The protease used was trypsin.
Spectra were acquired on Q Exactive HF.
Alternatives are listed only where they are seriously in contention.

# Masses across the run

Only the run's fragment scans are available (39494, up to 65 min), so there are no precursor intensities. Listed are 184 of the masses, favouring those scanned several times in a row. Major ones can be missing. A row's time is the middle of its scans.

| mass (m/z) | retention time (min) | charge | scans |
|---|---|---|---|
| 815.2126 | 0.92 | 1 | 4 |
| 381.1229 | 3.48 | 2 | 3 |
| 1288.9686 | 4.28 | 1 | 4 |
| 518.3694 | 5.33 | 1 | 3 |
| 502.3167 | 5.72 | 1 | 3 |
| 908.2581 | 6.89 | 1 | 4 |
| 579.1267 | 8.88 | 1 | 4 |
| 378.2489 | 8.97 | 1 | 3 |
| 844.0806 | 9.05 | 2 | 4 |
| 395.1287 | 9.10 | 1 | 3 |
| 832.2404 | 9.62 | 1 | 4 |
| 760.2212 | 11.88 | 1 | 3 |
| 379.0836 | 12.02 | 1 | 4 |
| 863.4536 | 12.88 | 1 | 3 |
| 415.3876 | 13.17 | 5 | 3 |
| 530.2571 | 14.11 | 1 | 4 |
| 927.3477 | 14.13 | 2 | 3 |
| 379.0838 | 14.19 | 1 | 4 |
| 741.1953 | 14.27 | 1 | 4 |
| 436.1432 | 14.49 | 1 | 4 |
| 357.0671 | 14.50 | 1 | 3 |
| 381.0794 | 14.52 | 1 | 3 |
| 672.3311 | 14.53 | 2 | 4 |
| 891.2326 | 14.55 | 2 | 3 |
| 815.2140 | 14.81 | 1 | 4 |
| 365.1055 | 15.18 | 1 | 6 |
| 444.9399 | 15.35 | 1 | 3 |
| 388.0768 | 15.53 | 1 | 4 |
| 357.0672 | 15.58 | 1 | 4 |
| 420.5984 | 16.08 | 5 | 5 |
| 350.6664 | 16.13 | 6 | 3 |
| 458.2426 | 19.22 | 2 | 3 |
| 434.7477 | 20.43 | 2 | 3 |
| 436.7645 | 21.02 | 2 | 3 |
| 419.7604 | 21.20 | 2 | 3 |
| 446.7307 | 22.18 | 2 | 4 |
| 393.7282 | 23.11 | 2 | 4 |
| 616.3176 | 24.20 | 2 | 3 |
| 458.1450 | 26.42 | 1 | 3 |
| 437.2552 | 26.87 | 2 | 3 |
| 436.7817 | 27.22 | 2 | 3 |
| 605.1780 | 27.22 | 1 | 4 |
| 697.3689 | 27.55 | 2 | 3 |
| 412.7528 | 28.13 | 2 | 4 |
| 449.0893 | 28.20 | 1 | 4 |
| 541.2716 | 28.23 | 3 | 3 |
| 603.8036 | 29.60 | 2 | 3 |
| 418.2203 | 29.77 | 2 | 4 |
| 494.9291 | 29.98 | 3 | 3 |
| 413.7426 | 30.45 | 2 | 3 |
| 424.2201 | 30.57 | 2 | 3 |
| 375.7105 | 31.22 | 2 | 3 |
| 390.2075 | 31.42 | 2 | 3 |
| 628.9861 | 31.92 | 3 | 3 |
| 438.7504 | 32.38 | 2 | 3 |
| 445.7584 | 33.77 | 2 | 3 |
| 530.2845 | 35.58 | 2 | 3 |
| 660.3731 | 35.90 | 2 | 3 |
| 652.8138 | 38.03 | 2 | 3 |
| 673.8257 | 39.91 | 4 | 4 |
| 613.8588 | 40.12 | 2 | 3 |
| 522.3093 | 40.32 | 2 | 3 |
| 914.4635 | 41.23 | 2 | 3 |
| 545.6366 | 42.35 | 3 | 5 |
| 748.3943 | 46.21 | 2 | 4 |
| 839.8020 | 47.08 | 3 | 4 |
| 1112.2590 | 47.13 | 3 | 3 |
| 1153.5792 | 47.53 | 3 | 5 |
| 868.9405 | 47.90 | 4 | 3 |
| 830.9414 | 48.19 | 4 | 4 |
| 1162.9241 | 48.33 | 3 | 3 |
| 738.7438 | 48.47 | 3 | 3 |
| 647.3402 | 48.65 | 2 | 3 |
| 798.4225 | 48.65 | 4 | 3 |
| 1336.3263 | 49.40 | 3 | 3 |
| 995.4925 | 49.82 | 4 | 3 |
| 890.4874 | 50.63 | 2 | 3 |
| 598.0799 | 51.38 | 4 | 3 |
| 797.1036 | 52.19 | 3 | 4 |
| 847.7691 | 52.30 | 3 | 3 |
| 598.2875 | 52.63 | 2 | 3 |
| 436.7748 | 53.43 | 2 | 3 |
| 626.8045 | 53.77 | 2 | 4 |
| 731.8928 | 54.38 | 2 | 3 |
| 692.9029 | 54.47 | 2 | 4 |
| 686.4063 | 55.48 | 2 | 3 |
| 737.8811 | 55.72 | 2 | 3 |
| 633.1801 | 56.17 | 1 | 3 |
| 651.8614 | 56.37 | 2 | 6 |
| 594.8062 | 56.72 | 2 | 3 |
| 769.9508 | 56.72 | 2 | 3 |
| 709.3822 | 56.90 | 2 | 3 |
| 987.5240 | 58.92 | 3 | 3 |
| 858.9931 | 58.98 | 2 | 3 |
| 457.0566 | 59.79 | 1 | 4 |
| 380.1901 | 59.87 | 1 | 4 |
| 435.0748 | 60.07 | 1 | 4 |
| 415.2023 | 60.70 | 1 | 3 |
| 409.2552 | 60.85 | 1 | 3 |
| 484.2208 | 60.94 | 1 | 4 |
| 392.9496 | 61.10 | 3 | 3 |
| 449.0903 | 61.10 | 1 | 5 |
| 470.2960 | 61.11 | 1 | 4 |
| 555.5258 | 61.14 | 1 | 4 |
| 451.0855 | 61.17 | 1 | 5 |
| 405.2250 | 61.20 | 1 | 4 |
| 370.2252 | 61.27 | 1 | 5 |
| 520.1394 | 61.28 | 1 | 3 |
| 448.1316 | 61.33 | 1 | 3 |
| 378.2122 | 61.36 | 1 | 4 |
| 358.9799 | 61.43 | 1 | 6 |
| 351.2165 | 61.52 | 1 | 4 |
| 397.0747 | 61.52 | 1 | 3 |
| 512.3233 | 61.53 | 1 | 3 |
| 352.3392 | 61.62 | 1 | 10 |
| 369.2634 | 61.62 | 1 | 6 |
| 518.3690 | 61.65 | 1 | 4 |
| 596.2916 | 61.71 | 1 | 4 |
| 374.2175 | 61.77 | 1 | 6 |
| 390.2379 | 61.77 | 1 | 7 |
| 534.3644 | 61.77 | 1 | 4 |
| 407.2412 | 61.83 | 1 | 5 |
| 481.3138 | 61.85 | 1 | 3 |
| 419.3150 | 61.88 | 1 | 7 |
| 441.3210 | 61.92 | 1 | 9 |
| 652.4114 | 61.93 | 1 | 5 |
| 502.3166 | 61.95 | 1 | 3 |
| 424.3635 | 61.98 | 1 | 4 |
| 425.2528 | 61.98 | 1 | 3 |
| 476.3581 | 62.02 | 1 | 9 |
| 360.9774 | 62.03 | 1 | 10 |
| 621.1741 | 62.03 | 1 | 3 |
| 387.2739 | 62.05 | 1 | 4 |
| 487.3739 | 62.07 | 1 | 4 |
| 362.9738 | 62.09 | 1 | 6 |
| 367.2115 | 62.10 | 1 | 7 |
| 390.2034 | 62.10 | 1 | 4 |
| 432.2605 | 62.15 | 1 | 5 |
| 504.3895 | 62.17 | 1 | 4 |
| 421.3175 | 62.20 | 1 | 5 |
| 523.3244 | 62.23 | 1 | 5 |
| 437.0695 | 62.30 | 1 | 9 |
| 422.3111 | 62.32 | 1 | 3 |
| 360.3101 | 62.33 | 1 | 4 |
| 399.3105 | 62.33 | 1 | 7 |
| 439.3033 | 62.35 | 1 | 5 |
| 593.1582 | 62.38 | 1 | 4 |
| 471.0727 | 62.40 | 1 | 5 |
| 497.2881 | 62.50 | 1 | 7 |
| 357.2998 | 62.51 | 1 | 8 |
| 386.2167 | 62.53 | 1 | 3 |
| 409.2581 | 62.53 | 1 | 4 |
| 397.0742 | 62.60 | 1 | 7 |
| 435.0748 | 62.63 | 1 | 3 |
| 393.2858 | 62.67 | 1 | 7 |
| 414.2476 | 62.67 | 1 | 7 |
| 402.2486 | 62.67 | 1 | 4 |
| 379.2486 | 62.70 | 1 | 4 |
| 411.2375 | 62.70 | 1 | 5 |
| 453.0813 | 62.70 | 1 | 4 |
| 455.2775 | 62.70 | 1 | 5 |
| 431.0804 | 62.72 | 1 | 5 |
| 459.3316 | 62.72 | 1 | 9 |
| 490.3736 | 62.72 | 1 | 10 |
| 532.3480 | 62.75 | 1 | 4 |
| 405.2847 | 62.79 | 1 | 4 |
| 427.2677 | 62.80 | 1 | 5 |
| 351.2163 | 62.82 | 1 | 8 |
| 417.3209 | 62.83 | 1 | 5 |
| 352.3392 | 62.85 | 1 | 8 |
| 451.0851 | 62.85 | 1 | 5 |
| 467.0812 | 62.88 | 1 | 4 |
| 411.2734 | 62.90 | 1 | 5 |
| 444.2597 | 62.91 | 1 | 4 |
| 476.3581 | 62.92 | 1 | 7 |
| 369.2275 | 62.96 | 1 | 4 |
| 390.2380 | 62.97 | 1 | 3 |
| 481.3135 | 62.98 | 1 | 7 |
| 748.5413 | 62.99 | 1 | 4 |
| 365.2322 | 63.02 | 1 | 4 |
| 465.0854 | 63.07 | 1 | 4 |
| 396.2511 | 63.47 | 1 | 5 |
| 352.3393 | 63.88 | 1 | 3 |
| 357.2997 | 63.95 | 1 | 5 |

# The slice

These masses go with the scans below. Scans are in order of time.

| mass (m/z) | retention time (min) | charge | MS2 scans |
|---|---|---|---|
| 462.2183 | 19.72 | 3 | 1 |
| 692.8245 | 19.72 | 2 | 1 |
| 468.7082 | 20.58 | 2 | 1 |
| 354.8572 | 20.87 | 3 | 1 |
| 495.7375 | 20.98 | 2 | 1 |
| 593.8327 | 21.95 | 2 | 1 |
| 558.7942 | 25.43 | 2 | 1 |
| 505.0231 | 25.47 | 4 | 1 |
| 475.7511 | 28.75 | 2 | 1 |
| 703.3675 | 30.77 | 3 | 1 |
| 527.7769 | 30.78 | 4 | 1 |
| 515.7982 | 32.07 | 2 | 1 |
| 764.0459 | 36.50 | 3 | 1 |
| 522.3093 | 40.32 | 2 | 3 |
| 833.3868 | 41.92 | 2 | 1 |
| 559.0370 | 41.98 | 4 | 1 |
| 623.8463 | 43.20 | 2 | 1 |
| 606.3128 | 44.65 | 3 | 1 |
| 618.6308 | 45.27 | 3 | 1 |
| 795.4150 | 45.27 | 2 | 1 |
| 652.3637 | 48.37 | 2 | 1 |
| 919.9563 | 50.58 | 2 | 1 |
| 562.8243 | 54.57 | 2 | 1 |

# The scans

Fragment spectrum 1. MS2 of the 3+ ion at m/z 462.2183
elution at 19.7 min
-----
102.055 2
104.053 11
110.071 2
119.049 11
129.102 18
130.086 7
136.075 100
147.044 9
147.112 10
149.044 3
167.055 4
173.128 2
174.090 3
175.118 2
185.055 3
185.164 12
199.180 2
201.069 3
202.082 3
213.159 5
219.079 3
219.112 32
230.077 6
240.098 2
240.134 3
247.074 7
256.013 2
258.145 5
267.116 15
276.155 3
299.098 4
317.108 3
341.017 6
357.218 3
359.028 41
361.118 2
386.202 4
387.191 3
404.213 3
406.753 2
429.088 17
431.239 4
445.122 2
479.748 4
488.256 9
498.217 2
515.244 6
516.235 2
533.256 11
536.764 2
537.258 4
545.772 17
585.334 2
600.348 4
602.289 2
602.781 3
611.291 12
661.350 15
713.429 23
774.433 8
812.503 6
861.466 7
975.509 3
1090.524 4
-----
Peak annotations:
147.112  y_1
276.155  y_2
404.213  y_3
533.256  y_4
661.350  y_5
774.433  y_6
861.466  y_7
431.239  y_7 2+
975.509  y_8
488.256  y_8 2+
545.772  y_9 2+
611.291  y_10 2+
129.102  y_1-H2O
130.086  y_1-NH3
258.145  y_2-H2O
386.202  y_3-H2O
387.191  y_3-NH3
515.244  y_4-H2O
516.235  y_4-NH3
479.748  y_8-NH3 2+
536.764  y_9-H2O 2+
537.258  y_9-NH3 2+
602.289  y_10-H2O 2+
602.781  y_10-NH3 2+
267.116  a_2
202.082  int NS
219.079  int MD-CO
230.077  int DN
247.074  int MD
299.098  int DNS-H2O
317.108  int DNS
361.118  int MDN
102.055  imm(E)
104.053  imm(M)
136.075  imm(Y)
Candidates, best first: {"YMDNSLKEQEK": "very strong"}

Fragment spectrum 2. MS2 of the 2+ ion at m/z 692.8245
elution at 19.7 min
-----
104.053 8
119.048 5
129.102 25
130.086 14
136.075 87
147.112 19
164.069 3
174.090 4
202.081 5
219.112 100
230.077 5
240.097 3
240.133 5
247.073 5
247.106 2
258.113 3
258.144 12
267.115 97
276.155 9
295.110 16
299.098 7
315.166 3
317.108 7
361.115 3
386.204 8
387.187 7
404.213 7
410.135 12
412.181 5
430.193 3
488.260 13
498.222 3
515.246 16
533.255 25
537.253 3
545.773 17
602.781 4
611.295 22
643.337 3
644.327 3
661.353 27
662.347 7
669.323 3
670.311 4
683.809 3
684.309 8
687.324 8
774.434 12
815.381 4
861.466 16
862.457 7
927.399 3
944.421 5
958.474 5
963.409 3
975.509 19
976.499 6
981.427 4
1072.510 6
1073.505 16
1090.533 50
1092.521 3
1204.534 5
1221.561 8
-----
The same neutral mass as scan 1, at another charge and at about the same time. Recurring here: scan 1's y_4, y_5, y_6, y_7, y_8, y_8 2+, y_9 2+ and y_10 2+.
Peak annotations:
147.112  y_1
276.155  y_2
404.213  y_3
533.255  y_4
661.353  y_5
774.434  y_6
861.466  y_7
975.509  y_8
488.260  y_8 2+
1090.533  y_9
545.773  y_9 2+
611.295  y_10 2+
295.110  b_2
410.135  b_3
981.427  b_8
129.102  y_1-H2O
130.086  y_1-NH3
258.144  y_2-H2O
386.204  y_3-H2O
387.187  y_3-NH3
515.246  y_4-H2O
643.337  y_5-H2O
644.327  y_5-NH3
958.474  y_8-NH3
1073.505  y_9-NH3
537.253  y_9-NH3 2+
602.781  y_10-NH3 2+
267.115  a_2
684.309  precursor-NH3 2+
202.081  int NS
230.077  int DN
247.073  int MD
299.098  int DNS-H2O
315.166  int NSL
317.108  int DNS
361.115  int MDN
430.193  int DNSL
104.053  imm(M)
136.075  imm(Y)
Candidates, best first: {"YMDNSLKEQEK": "very strong"}

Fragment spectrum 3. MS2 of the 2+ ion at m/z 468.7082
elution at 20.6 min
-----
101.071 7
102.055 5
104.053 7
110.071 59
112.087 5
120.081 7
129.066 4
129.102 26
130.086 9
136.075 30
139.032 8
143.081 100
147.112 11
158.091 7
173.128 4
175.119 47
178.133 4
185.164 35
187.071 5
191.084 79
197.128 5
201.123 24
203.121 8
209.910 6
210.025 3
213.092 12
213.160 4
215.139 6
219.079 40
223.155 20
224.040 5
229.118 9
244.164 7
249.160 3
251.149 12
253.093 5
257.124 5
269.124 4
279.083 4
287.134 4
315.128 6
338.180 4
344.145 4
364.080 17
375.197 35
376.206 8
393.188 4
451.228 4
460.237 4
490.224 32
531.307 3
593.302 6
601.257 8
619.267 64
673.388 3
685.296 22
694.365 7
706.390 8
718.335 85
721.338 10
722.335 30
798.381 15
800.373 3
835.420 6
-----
Peak annotations:
175.119  y_1
375.197  y_3
490.224  y_4
619.267  y_5
718.335  y_6
219.079  b_2
158.091  y_1-NH3
287.134  y_2-NH3
601.257  y_5-H2O
191.084  a_2
344.145  int VED
102.055  imm(E)
104.053  imm(M)
112.087  imm(R-NH3)
Candidates, best first: {"SMVEDAER": "very strong"}

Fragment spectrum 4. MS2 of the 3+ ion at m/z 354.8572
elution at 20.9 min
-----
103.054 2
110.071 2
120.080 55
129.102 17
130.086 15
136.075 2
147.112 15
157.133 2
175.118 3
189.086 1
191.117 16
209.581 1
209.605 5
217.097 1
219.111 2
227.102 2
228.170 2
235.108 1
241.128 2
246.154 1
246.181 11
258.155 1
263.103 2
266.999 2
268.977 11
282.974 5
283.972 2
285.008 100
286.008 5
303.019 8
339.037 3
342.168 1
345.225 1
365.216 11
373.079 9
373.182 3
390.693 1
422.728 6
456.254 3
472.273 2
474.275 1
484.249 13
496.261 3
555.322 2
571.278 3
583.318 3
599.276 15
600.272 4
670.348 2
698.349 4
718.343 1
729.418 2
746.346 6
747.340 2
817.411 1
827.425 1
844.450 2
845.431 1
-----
Peak annotations:
147.112  y_1
246.181  y_2
472.273  y_4
729.418  y_6
365.216  y_6 2+
844.450  y_7
422.728  y_7 2+
496.261  y_8 2+
219.111  b_2
129.102  y_1-H2O
130.086  y_1-NH3
228.170  y_2-H2O
827.425  y_7-NH3
191.117  a_2
373.182  int DTR
484.249  int TRPE
120.080  imm(F)
Candidates, best first: {"AFDTRPEVK": "very strong"}

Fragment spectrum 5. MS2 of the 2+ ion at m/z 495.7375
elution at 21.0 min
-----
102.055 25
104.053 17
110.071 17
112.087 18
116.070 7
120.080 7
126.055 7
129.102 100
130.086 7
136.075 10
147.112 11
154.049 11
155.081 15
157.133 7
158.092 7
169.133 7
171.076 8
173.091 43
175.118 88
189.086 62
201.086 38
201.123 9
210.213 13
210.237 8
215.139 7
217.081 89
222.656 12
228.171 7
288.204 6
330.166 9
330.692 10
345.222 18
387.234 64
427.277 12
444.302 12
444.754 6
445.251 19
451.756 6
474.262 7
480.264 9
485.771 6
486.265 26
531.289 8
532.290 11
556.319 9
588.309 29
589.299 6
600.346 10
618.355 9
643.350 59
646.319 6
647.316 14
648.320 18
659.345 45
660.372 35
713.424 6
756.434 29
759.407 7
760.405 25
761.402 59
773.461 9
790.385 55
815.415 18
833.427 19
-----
Peak annotations:
175.118  y_1
288.204  y_2
345.222  y_3
474.262  y_4
588.309  y_5
659.345  y_6
790.385  y_7
201.086  b_2
158.092  y_1-NH3
173.091  a_2
102.055  imm(E)
104.053  imm(M)
112.087  imm(R-NH3)
Candidates, best first: {"AEMANEGIR": "very strong"}

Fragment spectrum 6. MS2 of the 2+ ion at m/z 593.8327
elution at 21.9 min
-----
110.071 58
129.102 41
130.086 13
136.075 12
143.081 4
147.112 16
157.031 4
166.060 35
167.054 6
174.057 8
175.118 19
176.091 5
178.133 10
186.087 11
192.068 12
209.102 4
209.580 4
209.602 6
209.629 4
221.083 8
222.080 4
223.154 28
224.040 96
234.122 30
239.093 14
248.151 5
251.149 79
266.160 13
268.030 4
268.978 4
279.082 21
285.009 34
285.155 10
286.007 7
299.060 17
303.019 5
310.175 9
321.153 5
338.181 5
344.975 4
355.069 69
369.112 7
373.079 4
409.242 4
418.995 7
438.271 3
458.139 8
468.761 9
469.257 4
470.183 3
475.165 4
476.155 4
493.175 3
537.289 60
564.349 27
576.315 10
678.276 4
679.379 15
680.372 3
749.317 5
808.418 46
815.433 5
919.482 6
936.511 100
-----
Peak annotations:
175.118  y_1
338.181  y_2
564.349  y_4
679.379  y_5
808.418  y_6
936.511  y_7
468.761  y_7 2+
537.289  y_8 2+
251.149  b_2
321.153  y_2-NH3
919.482  y_7-NH3
223.154  a_2
266.160  int HK
110.071  imm(H)
136.075  imm(Y)
Candidates, best first: {"LHKEDLIYR": "very strong"}

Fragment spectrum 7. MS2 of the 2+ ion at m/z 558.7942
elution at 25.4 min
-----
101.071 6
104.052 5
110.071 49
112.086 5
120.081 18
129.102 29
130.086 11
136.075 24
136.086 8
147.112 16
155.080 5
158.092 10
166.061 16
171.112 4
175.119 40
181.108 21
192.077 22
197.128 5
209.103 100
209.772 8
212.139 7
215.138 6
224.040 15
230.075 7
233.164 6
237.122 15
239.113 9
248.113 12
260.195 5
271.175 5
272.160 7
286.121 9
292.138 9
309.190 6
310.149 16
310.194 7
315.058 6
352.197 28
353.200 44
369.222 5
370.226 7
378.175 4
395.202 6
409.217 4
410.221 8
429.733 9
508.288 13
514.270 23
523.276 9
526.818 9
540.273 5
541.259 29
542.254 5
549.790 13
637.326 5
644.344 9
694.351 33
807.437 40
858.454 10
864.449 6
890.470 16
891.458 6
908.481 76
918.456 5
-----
Peak annotations:
175.119  y_1
395.202  y_3
508.288  y_4
637.326  y_5
694.351  y_6
807.437  y_7
908.481  y_8
523.276  y_9 2+
209.103  b_2
310.149  b_3
158.092  y_1-NH3
378.175  y_3-NH3
890.470  y_8-H2O
891.458  y_8-NH3
514.270  y_9-H2O 2+
292.138  b_3-H2O
181.108  a_2
549.790  precursor-H2O 2+
171.112  int LG
197.128  int TL-H2O
215.138  int TL
239.113  int HT
272.160  int TLG
352.197  int HTL
409.217  int HTLG
110.071  imm(H)
112.086  imm(R-NH3)
136.075  imm(Y)
Candidates, best first: {"AHTLGEIGYR": "very strong"}

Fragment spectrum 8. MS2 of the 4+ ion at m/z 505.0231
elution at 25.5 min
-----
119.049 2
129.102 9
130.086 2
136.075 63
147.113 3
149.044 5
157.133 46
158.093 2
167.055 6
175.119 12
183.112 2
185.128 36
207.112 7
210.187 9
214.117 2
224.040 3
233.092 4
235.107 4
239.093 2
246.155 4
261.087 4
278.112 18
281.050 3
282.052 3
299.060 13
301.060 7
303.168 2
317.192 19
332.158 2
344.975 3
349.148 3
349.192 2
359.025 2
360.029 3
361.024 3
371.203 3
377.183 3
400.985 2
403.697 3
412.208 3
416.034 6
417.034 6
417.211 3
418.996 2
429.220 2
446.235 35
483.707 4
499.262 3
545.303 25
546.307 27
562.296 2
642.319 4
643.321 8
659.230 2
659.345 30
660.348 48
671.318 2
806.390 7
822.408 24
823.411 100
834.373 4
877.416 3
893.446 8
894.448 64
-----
Peak annotations: -
Candidates, best first: unassigned
Several fragments fit a peptide of similar m/z: IAYNVEAAR/2 at m/z 503.77, with y_1 175.119, b_2 185.128, y_2 246.155, y_3 317.192, y_4 446.235, y_5 545.303, y_6 659.345, y_7 822.408, y_8 893.446

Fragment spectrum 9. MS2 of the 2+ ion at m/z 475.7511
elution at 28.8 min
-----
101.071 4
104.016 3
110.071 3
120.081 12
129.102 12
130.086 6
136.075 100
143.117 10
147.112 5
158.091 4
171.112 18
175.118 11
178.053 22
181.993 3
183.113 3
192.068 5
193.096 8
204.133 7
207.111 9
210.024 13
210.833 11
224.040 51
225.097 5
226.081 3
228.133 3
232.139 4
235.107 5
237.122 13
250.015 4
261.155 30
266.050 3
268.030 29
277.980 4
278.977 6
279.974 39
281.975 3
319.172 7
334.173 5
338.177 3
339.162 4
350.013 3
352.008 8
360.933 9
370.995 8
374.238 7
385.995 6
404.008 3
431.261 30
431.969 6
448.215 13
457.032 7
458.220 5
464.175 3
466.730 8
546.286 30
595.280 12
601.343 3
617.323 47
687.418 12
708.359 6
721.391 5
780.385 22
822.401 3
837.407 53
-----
Peak annotations:
147.112  y_1
204.133  y_2
261.155  y_3
374.238  y_4
431.261  y_5
546.286  y_6
617.323  y_7
780.385  y_8
837.407  y_9
171.112  b_2
334.173  b_3
129.102  y_1-H2O
130.086  y_1-NH3
143.117  a_2
207.111  int YA-CO
228.133  int GLG
235.107  int YA
136.075  imm(Y)
Candidates, best first: {"LGYADGLGGK": "very strong"}

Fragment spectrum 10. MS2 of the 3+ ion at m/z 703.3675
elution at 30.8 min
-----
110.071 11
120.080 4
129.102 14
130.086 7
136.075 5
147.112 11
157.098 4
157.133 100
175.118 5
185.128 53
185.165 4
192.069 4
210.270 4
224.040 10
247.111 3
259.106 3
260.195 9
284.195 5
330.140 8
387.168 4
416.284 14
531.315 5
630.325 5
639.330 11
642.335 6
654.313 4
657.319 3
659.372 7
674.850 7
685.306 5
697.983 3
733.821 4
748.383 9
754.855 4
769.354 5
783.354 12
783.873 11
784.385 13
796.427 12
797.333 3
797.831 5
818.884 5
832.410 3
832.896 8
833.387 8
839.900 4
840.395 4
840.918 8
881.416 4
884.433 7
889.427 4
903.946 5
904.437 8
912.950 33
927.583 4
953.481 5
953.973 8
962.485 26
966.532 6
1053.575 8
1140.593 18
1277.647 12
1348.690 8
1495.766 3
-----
Peak annotations:
147.112  y_1
260.195  y_2
416.284  y_4
531.315  y_5
659.372  y_6
796.427  y_7
966.532  y_9
1053.575  y_10
1140.593  y_11
1277.647  y_12
639.330  y_12 2+
1348.690  y_13
674.850  y_13 2+
1495.766  y_14
748.383  y_14 2+
840.918  y_16 2+
884.433  y_17 2+
912.950  y_18 2+
962.485  y_19 2+
185.128  b_2
284.195  b_3
129.102  y_1-H2O
130.086  y_1-NH3
642.335  y_6-NH3
630.325  y_12-H2O 2+
832.410  y_16-NH3 2+
903.946  y_18-H2O 2+
904.437  y_18-NH3 2+
953.481  y_19-H2O 2+
953.973  y_19-NH3 2+
157.133  a_2
157.098  int VG
330.140  int GSNA
110.071  imm(H)
120.080  imm(F)
Candidates, best first: {"AIVGSNAFAHSSGIHQDGVLK": "very strong"}

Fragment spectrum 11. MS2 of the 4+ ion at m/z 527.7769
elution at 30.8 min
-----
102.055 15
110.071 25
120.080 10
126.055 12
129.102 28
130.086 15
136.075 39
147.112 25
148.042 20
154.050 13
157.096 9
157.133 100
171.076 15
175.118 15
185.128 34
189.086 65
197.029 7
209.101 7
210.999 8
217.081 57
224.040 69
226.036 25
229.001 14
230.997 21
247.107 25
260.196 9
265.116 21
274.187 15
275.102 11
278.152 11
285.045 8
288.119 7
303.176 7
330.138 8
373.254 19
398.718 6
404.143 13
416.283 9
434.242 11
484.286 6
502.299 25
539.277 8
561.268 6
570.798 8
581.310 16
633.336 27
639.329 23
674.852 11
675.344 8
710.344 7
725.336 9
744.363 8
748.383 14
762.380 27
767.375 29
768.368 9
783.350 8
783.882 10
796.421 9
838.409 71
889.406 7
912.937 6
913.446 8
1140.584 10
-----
The same neutral mass as scan 10, in a different charge state and at about the same time. Shared peaks include scan 10's y_2, y_4, y_7, y_11, y_12 2+, y_13 2+, y_14 2+ and y_18 2+.
Peak annotations:
147.112  y_1
260.196  y_2
416.283  y_4
796.421  y_7
398.718  y_7 2+
1140.584  y_11
570.798  y_11 2+
639.329  y_12 2+
674.852  y_13 2+
748.383  y_14 2+
912.937  y_18 2+
185.128  b_2
129.102  y_1-H2O
130.086  y_1-NH3
157.133  a_2
330.138  int GSNA
110.071  imm(H)
120.080  imm(F)
913.446  y_18 2+ isotope
Candidates, best first: {"AIVGSNAFAHSSGIHQDGVLK": "very strong"}

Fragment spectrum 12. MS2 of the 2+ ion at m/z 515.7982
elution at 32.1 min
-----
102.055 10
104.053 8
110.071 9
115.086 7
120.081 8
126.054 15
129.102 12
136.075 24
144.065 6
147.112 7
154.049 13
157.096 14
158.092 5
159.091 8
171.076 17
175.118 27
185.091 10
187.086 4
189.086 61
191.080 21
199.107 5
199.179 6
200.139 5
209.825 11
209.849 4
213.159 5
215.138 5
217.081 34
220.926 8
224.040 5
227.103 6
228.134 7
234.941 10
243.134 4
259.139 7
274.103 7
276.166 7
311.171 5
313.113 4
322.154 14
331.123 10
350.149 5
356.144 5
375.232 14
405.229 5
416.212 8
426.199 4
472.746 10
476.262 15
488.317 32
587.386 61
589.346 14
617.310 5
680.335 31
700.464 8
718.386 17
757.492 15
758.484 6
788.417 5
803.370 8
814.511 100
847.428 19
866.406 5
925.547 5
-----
Peak annotations:
175.118  y_1
276.166  y_2
375.232  y_3
488.317  y_4
587.386  y_5
700.464  y_6
757.492  y_7
814.511  y_8
217.081  b_2
274.103  b_3
331.123  b_4
158.092  y_1-NH3
259.139  y_2-NH3
925.547  y_9-H2O
313.113  b_4-H2O
426.199  b_5-H2O
189.086  a_2
213.159  int IV
228.134  int GGI
102.055  imm(E)
Candidates, best first: {"SEGGIVLVTR": "very strong"}
Probable second peptide in the scan: SPEELAVMR/2 at m/z 516.26, with b_2 185.091, y_3 405.229, y_4 476.262, y_5 589.346, y_6 718.386, y_7 847.428

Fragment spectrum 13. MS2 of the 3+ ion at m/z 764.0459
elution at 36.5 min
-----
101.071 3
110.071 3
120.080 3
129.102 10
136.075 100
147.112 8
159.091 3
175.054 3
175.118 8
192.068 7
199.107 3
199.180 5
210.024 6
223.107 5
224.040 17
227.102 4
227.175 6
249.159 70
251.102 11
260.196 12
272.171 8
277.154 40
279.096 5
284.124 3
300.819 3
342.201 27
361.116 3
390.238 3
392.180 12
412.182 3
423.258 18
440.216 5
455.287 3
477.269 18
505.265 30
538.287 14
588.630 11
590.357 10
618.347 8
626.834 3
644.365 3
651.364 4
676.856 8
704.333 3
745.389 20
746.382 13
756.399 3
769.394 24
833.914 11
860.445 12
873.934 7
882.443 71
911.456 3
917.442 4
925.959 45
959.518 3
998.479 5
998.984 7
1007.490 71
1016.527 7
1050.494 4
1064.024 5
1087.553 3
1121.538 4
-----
Peak annotations:
175.118  y_1
272.171  y_2
676.856  y_11 2+
769.394  y_13 2+
833.914  y_14 2+
882.443  y_15 2+
925.959  y_16 2+
1007.490  y_17 2+
1064.024  y_18 2+
277.154  b_2
440.216  b_3
1121.538  y_9-NH3
873.934  y_15-NH3 2+
917.442  y_16-NH3 2+
998.479  y_17-H2O 2+
998.984  y_17-NH3 2+
249.159  a_2
199.107  int PE-CO
223.107  int YS-CO
227.102  int PE
251.102  int YS
284.124  int PEG
412.182  int PEGQ
101.071  imm(Q)
136.075  imm(Y)
Candidates, best first: {"YLYSPEGQTIAAQNYYRPR": "very strong"}

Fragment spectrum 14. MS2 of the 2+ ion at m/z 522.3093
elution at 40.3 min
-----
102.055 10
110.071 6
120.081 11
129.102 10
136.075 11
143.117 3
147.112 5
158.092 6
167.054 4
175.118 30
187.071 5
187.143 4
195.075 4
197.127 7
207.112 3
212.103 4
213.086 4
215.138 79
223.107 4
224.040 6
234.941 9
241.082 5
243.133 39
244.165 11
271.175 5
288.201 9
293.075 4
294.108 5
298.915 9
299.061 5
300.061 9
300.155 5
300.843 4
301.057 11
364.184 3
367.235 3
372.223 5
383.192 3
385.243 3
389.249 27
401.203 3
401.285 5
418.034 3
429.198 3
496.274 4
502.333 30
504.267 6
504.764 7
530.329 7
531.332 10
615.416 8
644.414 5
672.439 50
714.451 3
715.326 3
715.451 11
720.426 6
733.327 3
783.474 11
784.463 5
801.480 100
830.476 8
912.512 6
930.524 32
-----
Peak annotations:
175.118  y_1
288.201  y_2
389.249  y_3
502.333  y_4
615.416  y_5
672.439  y_6
801.480  y_7
930.524  y_8
243.133  b_2
429.198  b_4
158.092  y_1-NH3
271.175  y_2-NH3
372.223  y_3-NH3
783.474  y_7-H2O
912.512  y_8-H2O
215.138  a_2
401.203  a_4
187.071  int EG
300.155  int EGL
385.243  int GLIT
102.055  imm(E)
Candidates, best first: {"LEEGLITLR": "very strong"}

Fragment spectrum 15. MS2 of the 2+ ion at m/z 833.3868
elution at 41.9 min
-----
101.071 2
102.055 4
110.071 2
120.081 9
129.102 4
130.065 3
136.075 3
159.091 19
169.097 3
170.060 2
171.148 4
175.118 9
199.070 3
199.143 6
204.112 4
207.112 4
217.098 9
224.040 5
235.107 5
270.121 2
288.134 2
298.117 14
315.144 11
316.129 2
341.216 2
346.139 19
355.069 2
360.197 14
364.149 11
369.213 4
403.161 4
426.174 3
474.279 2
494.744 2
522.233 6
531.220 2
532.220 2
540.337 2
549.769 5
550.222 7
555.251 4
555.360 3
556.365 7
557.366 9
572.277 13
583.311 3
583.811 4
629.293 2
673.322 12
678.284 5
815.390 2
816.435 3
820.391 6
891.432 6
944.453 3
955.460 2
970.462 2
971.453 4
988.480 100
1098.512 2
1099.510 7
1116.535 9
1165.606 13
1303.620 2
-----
Peak annotations:
175.118  y_1
360.197  y_3
572.277  y_5
673.322  y_6
820.391  y_7
891.432  y_8
988.480  y_9
494.744  y_9 2+
1116.535  y_10
235.107  b_2
364.149  b_3
550.222  b_4
678.284  b_5
555.251  y_5-NH3
970.462  y_9-H2O
971.453  y_9-NH3
1099.510  y_10-NH3
549.769  y_10-H2O 2+
217.098  b_2-H2O
346.139  b_3-H2O
532.220  b_4-H2O
207.112  a_2
522.233  a_4
169.097  int PA
288.134  int EW-CO
298.117  int EW-H2O
315.144  int WQ
316.129  int EW
403.161  int SEW
531.220  int SEWQ
629.293  int PAFTPD
101.071  imm(Q)
102.055  imm(E)
120.081  imm(F)
159.091  imm(W)
Candidates, best first: {"FSEWQPAFTPDNAR": "very strong"}

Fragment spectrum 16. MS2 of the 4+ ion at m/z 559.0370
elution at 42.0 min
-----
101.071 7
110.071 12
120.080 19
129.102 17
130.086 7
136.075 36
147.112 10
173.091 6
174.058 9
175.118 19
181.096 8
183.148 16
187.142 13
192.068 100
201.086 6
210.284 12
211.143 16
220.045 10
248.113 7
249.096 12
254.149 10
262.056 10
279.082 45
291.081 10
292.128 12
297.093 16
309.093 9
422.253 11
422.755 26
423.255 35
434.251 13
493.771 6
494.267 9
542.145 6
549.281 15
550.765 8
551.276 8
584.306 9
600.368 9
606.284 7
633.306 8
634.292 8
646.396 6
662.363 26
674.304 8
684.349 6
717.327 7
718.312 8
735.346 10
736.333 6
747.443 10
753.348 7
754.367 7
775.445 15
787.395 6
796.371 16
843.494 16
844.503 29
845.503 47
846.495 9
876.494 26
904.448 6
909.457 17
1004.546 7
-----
Peak annotations:
175.118  y_1
434.251  y_3
549.281  y_4
662.363  y_5
775.445  y_6
876.494  y_7
1004.546  y_8
584.306  y_9 2+
684.349  y_11 2+
494.267  y_12 3+
753.348  b_7
493.771  y_8-H2O 2+
248.113  b_2-H2O
249.096  b_2-NH3
634.292  b_6-H2O
735.346  b_7-H2O
606.284  b_11-H2O 2+
101.071  a_1
110.071  imm(H)
136.075  imm(Y)
Candidates, best first: {"QHIGDTTLAEYQTIIDMKR": "very strong"}

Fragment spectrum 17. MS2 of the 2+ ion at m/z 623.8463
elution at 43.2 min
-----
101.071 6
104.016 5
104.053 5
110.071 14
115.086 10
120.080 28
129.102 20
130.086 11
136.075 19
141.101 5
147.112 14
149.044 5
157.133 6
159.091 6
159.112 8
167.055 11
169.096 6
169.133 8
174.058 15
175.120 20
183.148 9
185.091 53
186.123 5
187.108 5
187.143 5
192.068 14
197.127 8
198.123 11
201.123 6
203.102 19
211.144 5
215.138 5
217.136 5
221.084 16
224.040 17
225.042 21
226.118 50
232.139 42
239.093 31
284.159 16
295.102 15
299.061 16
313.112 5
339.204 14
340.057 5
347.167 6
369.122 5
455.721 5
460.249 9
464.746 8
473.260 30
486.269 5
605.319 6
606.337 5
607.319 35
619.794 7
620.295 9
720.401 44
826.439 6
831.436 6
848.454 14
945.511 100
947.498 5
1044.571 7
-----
Peak annotations:
175.120  y_1
232.139  y_2
347.167  y_3
460.249  y_4
607.319  y_5
720.401  y_6
848.454  y_7
945.511  y_8
473.260  y_8 2+
1044.571  y_9
203.102  b_2
831.436  y_7-NH3
464.746  y_8-NH3 2+
185.091  b_2-H2O
284.159  b_3-H2O
169.133  int VP-CO
197.127  int VP
198.123  int PQ-CO
201.123  int TV
226.118  int PQ
339.204  int PQI
486.269  int PQIF
101.071  imm(Q)
120.080  imm(F)
Candidates, best first: {"TTVPQIFIDGR": "strong"}

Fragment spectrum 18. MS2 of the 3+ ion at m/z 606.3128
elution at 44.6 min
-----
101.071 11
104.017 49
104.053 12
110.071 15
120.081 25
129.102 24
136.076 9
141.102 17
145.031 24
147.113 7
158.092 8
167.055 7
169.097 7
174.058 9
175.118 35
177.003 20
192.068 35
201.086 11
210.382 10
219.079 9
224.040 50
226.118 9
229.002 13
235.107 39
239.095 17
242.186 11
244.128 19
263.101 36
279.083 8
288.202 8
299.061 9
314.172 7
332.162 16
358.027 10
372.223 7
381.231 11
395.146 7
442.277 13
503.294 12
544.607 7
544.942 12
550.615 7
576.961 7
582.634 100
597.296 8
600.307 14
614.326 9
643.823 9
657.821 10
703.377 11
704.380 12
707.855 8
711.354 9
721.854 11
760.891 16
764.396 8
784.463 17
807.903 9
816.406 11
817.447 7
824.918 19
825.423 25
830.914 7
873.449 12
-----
Peak annotations: -
Candidates, best first: unknown

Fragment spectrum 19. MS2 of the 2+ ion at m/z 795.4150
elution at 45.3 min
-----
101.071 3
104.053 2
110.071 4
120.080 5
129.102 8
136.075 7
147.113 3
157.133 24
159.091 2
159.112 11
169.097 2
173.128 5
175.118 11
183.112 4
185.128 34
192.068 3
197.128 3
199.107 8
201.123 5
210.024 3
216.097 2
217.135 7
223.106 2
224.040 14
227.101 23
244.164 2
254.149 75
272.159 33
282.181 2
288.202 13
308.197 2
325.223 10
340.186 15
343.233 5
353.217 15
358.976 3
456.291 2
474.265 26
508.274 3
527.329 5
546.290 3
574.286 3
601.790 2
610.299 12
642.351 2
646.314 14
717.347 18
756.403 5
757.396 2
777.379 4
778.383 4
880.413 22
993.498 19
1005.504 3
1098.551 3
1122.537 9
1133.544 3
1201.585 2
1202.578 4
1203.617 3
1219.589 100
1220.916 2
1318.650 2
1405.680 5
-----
Peak annotations: -
Candidates, best first: unidentified

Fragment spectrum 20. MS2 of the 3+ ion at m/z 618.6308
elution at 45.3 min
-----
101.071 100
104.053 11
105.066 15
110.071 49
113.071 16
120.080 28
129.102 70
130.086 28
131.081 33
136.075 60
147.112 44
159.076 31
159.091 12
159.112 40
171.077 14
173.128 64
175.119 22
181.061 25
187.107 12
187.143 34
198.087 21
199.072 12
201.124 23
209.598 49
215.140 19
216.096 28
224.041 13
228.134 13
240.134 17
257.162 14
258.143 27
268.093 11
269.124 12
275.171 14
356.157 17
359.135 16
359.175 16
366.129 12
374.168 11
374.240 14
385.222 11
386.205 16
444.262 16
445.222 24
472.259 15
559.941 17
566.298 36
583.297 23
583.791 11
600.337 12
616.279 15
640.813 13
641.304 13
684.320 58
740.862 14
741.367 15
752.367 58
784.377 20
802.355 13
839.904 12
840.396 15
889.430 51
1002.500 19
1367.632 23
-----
Peak annotations:
175.119  y_1
583.791  y_8 2+
640.813  y_10 2+
1367.632  y_11
684.320  y_11 2+
216.096  b_3
840.396  b_16 2+
209.598  y_3-H2O 2+
198.087  b_3-H2O
120.080  imm(F)
Candidates, best first: {"GGTTVASGGRFRC[+71.0371]PSC[+71.0371]R": "weak"}

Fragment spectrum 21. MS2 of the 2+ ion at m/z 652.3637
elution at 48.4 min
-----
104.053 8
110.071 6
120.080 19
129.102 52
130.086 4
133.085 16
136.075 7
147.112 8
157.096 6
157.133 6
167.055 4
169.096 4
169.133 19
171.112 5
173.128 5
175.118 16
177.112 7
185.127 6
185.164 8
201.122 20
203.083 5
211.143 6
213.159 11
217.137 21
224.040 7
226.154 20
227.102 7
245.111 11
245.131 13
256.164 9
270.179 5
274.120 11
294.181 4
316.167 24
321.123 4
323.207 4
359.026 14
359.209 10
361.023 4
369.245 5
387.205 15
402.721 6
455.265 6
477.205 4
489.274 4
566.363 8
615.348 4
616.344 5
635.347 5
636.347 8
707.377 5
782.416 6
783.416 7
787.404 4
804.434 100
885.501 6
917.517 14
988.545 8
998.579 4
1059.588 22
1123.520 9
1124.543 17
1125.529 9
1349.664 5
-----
Peak annotations:
175.118  y_1
489.274  y_5
636.347  y_6
707.377  y_7
804.434  y_8
402.721  y_8 2+
917.517  y_9
988.545  y_10
1059.588  y_11
245.131  b_2
316.167  b_3
387.205  b_4
787.404  y_8-NH3
217.137  a_2
359.209  a_4
157.133  int AL-CO
169.096  int PA
171.112  int GL
185.127  int AL
203.083  int MA
211.143  int LP
256.164  int AAL
274.120  int MAA
104.053  imm(M)
120.080  imm(F)
Candidates, best first: {"LMAALPAFGSGLR": "very strong"}

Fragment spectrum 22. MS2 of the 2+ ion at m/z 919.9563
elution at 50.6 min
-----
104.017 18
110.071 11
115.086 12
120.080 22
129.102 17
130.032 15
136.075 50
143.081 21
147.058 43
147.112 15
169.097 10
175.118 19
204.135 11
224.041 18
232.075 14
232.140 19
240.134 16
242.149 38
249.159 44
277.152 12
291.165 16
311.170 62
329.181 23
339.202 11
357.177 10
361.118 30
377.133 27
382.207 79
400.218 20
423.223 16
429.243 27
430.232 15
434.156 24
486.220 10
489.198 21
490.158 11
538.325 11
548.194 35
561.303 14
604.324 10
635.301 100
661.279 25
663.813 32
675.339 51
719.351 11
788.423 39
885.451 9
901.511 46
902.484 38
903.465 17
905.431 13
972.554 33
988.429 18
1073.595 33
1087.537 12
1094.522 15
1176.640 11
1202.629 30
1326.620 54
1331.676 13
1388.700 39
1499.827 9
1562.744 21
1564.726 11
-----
Peak annotations:
175.118  y_1
232.140  y_2
561.303  y_5
675.339  y_6
788.423  y_7
901.511  y_8
972.554  y_9
1073.595  y_10
1202.629  y_11
1331.676  y_12
1388.700  y_13
1562.744  y_14
277.152  b_2
249.159  a_2
361.118  int C[+71.0371]GE
490.158  int C[+71.0371]GEE
136.075  imm(Y)
Candidates, best first: {"YIC[+71.0371]GEETALINSLEGR": "strong"}

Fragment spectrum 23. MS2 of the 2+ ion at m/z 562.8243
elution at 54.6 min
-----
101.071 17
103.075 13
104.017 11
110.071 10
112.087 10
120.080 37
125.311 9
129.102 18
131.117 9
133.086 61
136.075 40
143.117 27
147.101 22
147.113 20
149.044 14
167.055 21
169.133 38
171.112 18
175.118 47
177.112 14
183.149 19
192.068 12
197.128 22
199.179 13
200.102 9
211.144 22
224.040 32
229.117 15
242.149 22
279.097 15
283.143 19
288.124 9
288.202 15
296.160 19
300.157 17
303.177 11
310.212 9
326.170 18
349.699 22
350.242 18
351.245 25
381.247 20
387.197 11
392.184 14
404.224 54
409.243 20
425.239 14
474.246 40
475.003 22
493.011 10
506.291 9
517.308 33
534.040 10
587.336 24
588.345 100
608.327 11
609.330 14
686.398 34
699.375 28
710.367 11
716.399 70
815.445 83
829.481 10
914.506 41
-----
Peak annotations:
175.118  y_1
303.177  y_2
404.224  y_3
517.308  y_4
588.345  y_5
716.399  y_6
829.481  y_7
296.160  b_3
409.243  b_4
387.197  y_3-NH3
699.375  y_6-NH3
349.699  y_6-H2O 2+
381.247  a_4
101.071  imm(Q)
112.087  imm(R-NH3)
Candidates, best first: {"[Gln->pyro-Glu]-QALLQAITQR": "very strong"}

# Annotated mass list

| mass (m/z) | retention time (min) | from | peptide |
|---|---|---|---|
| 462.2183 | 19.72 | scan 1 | YMDNSLKEQEK |
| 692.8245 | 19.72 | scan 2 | YMDNSLKEQEK |
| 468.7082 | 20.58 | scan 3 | SMVEDAER |
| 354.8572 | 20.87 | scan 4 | AFDTRPEVK |
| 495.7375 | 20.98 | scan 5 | AEMANEGIR |
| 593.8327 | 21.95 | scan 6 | LHKEDLIYR |
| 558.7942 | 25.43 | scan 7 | AHTLGEIGYR |
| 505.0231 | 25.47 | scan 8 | unlabelled |
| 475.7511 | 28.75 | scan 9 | LGYADGLGGK |
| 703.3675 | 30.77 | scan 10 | AIVGSNAFAHSSGIHQDGVLK |
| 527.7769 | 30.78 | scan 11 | AIVGSNAFAHSSGIHQDGVLK |
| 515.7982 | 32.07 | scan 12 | SEGGIVLVTR |
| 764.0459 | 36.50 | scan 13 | YLYSPEGQTIAAQNYYRPR |
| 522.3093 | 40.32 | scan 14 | LEEGLITLR |
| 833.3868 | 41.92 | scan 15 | FSEWQPAFTPDNAR |
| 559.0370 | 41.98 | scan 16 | QHIGDTTLAEYQTIIDMKR |
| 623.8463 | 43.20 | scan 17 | TTVPQIFIDGR |
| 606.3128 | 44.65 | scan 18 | unlabelled |
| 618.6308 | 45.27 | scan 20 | GGTTVASGGRFRC[+71.0371]PSC[+71.0371]R (only a guess) |
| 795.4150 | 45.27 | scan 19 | unlabelled |
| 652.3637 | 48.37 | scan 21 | LMAALPAFGSGLR |
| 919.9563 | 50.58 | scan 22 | YIC[+71.0371]GEETALINSLEGR |
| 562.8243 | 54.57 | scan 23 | [Gln->pyro-Glu]-QALLQAITQR |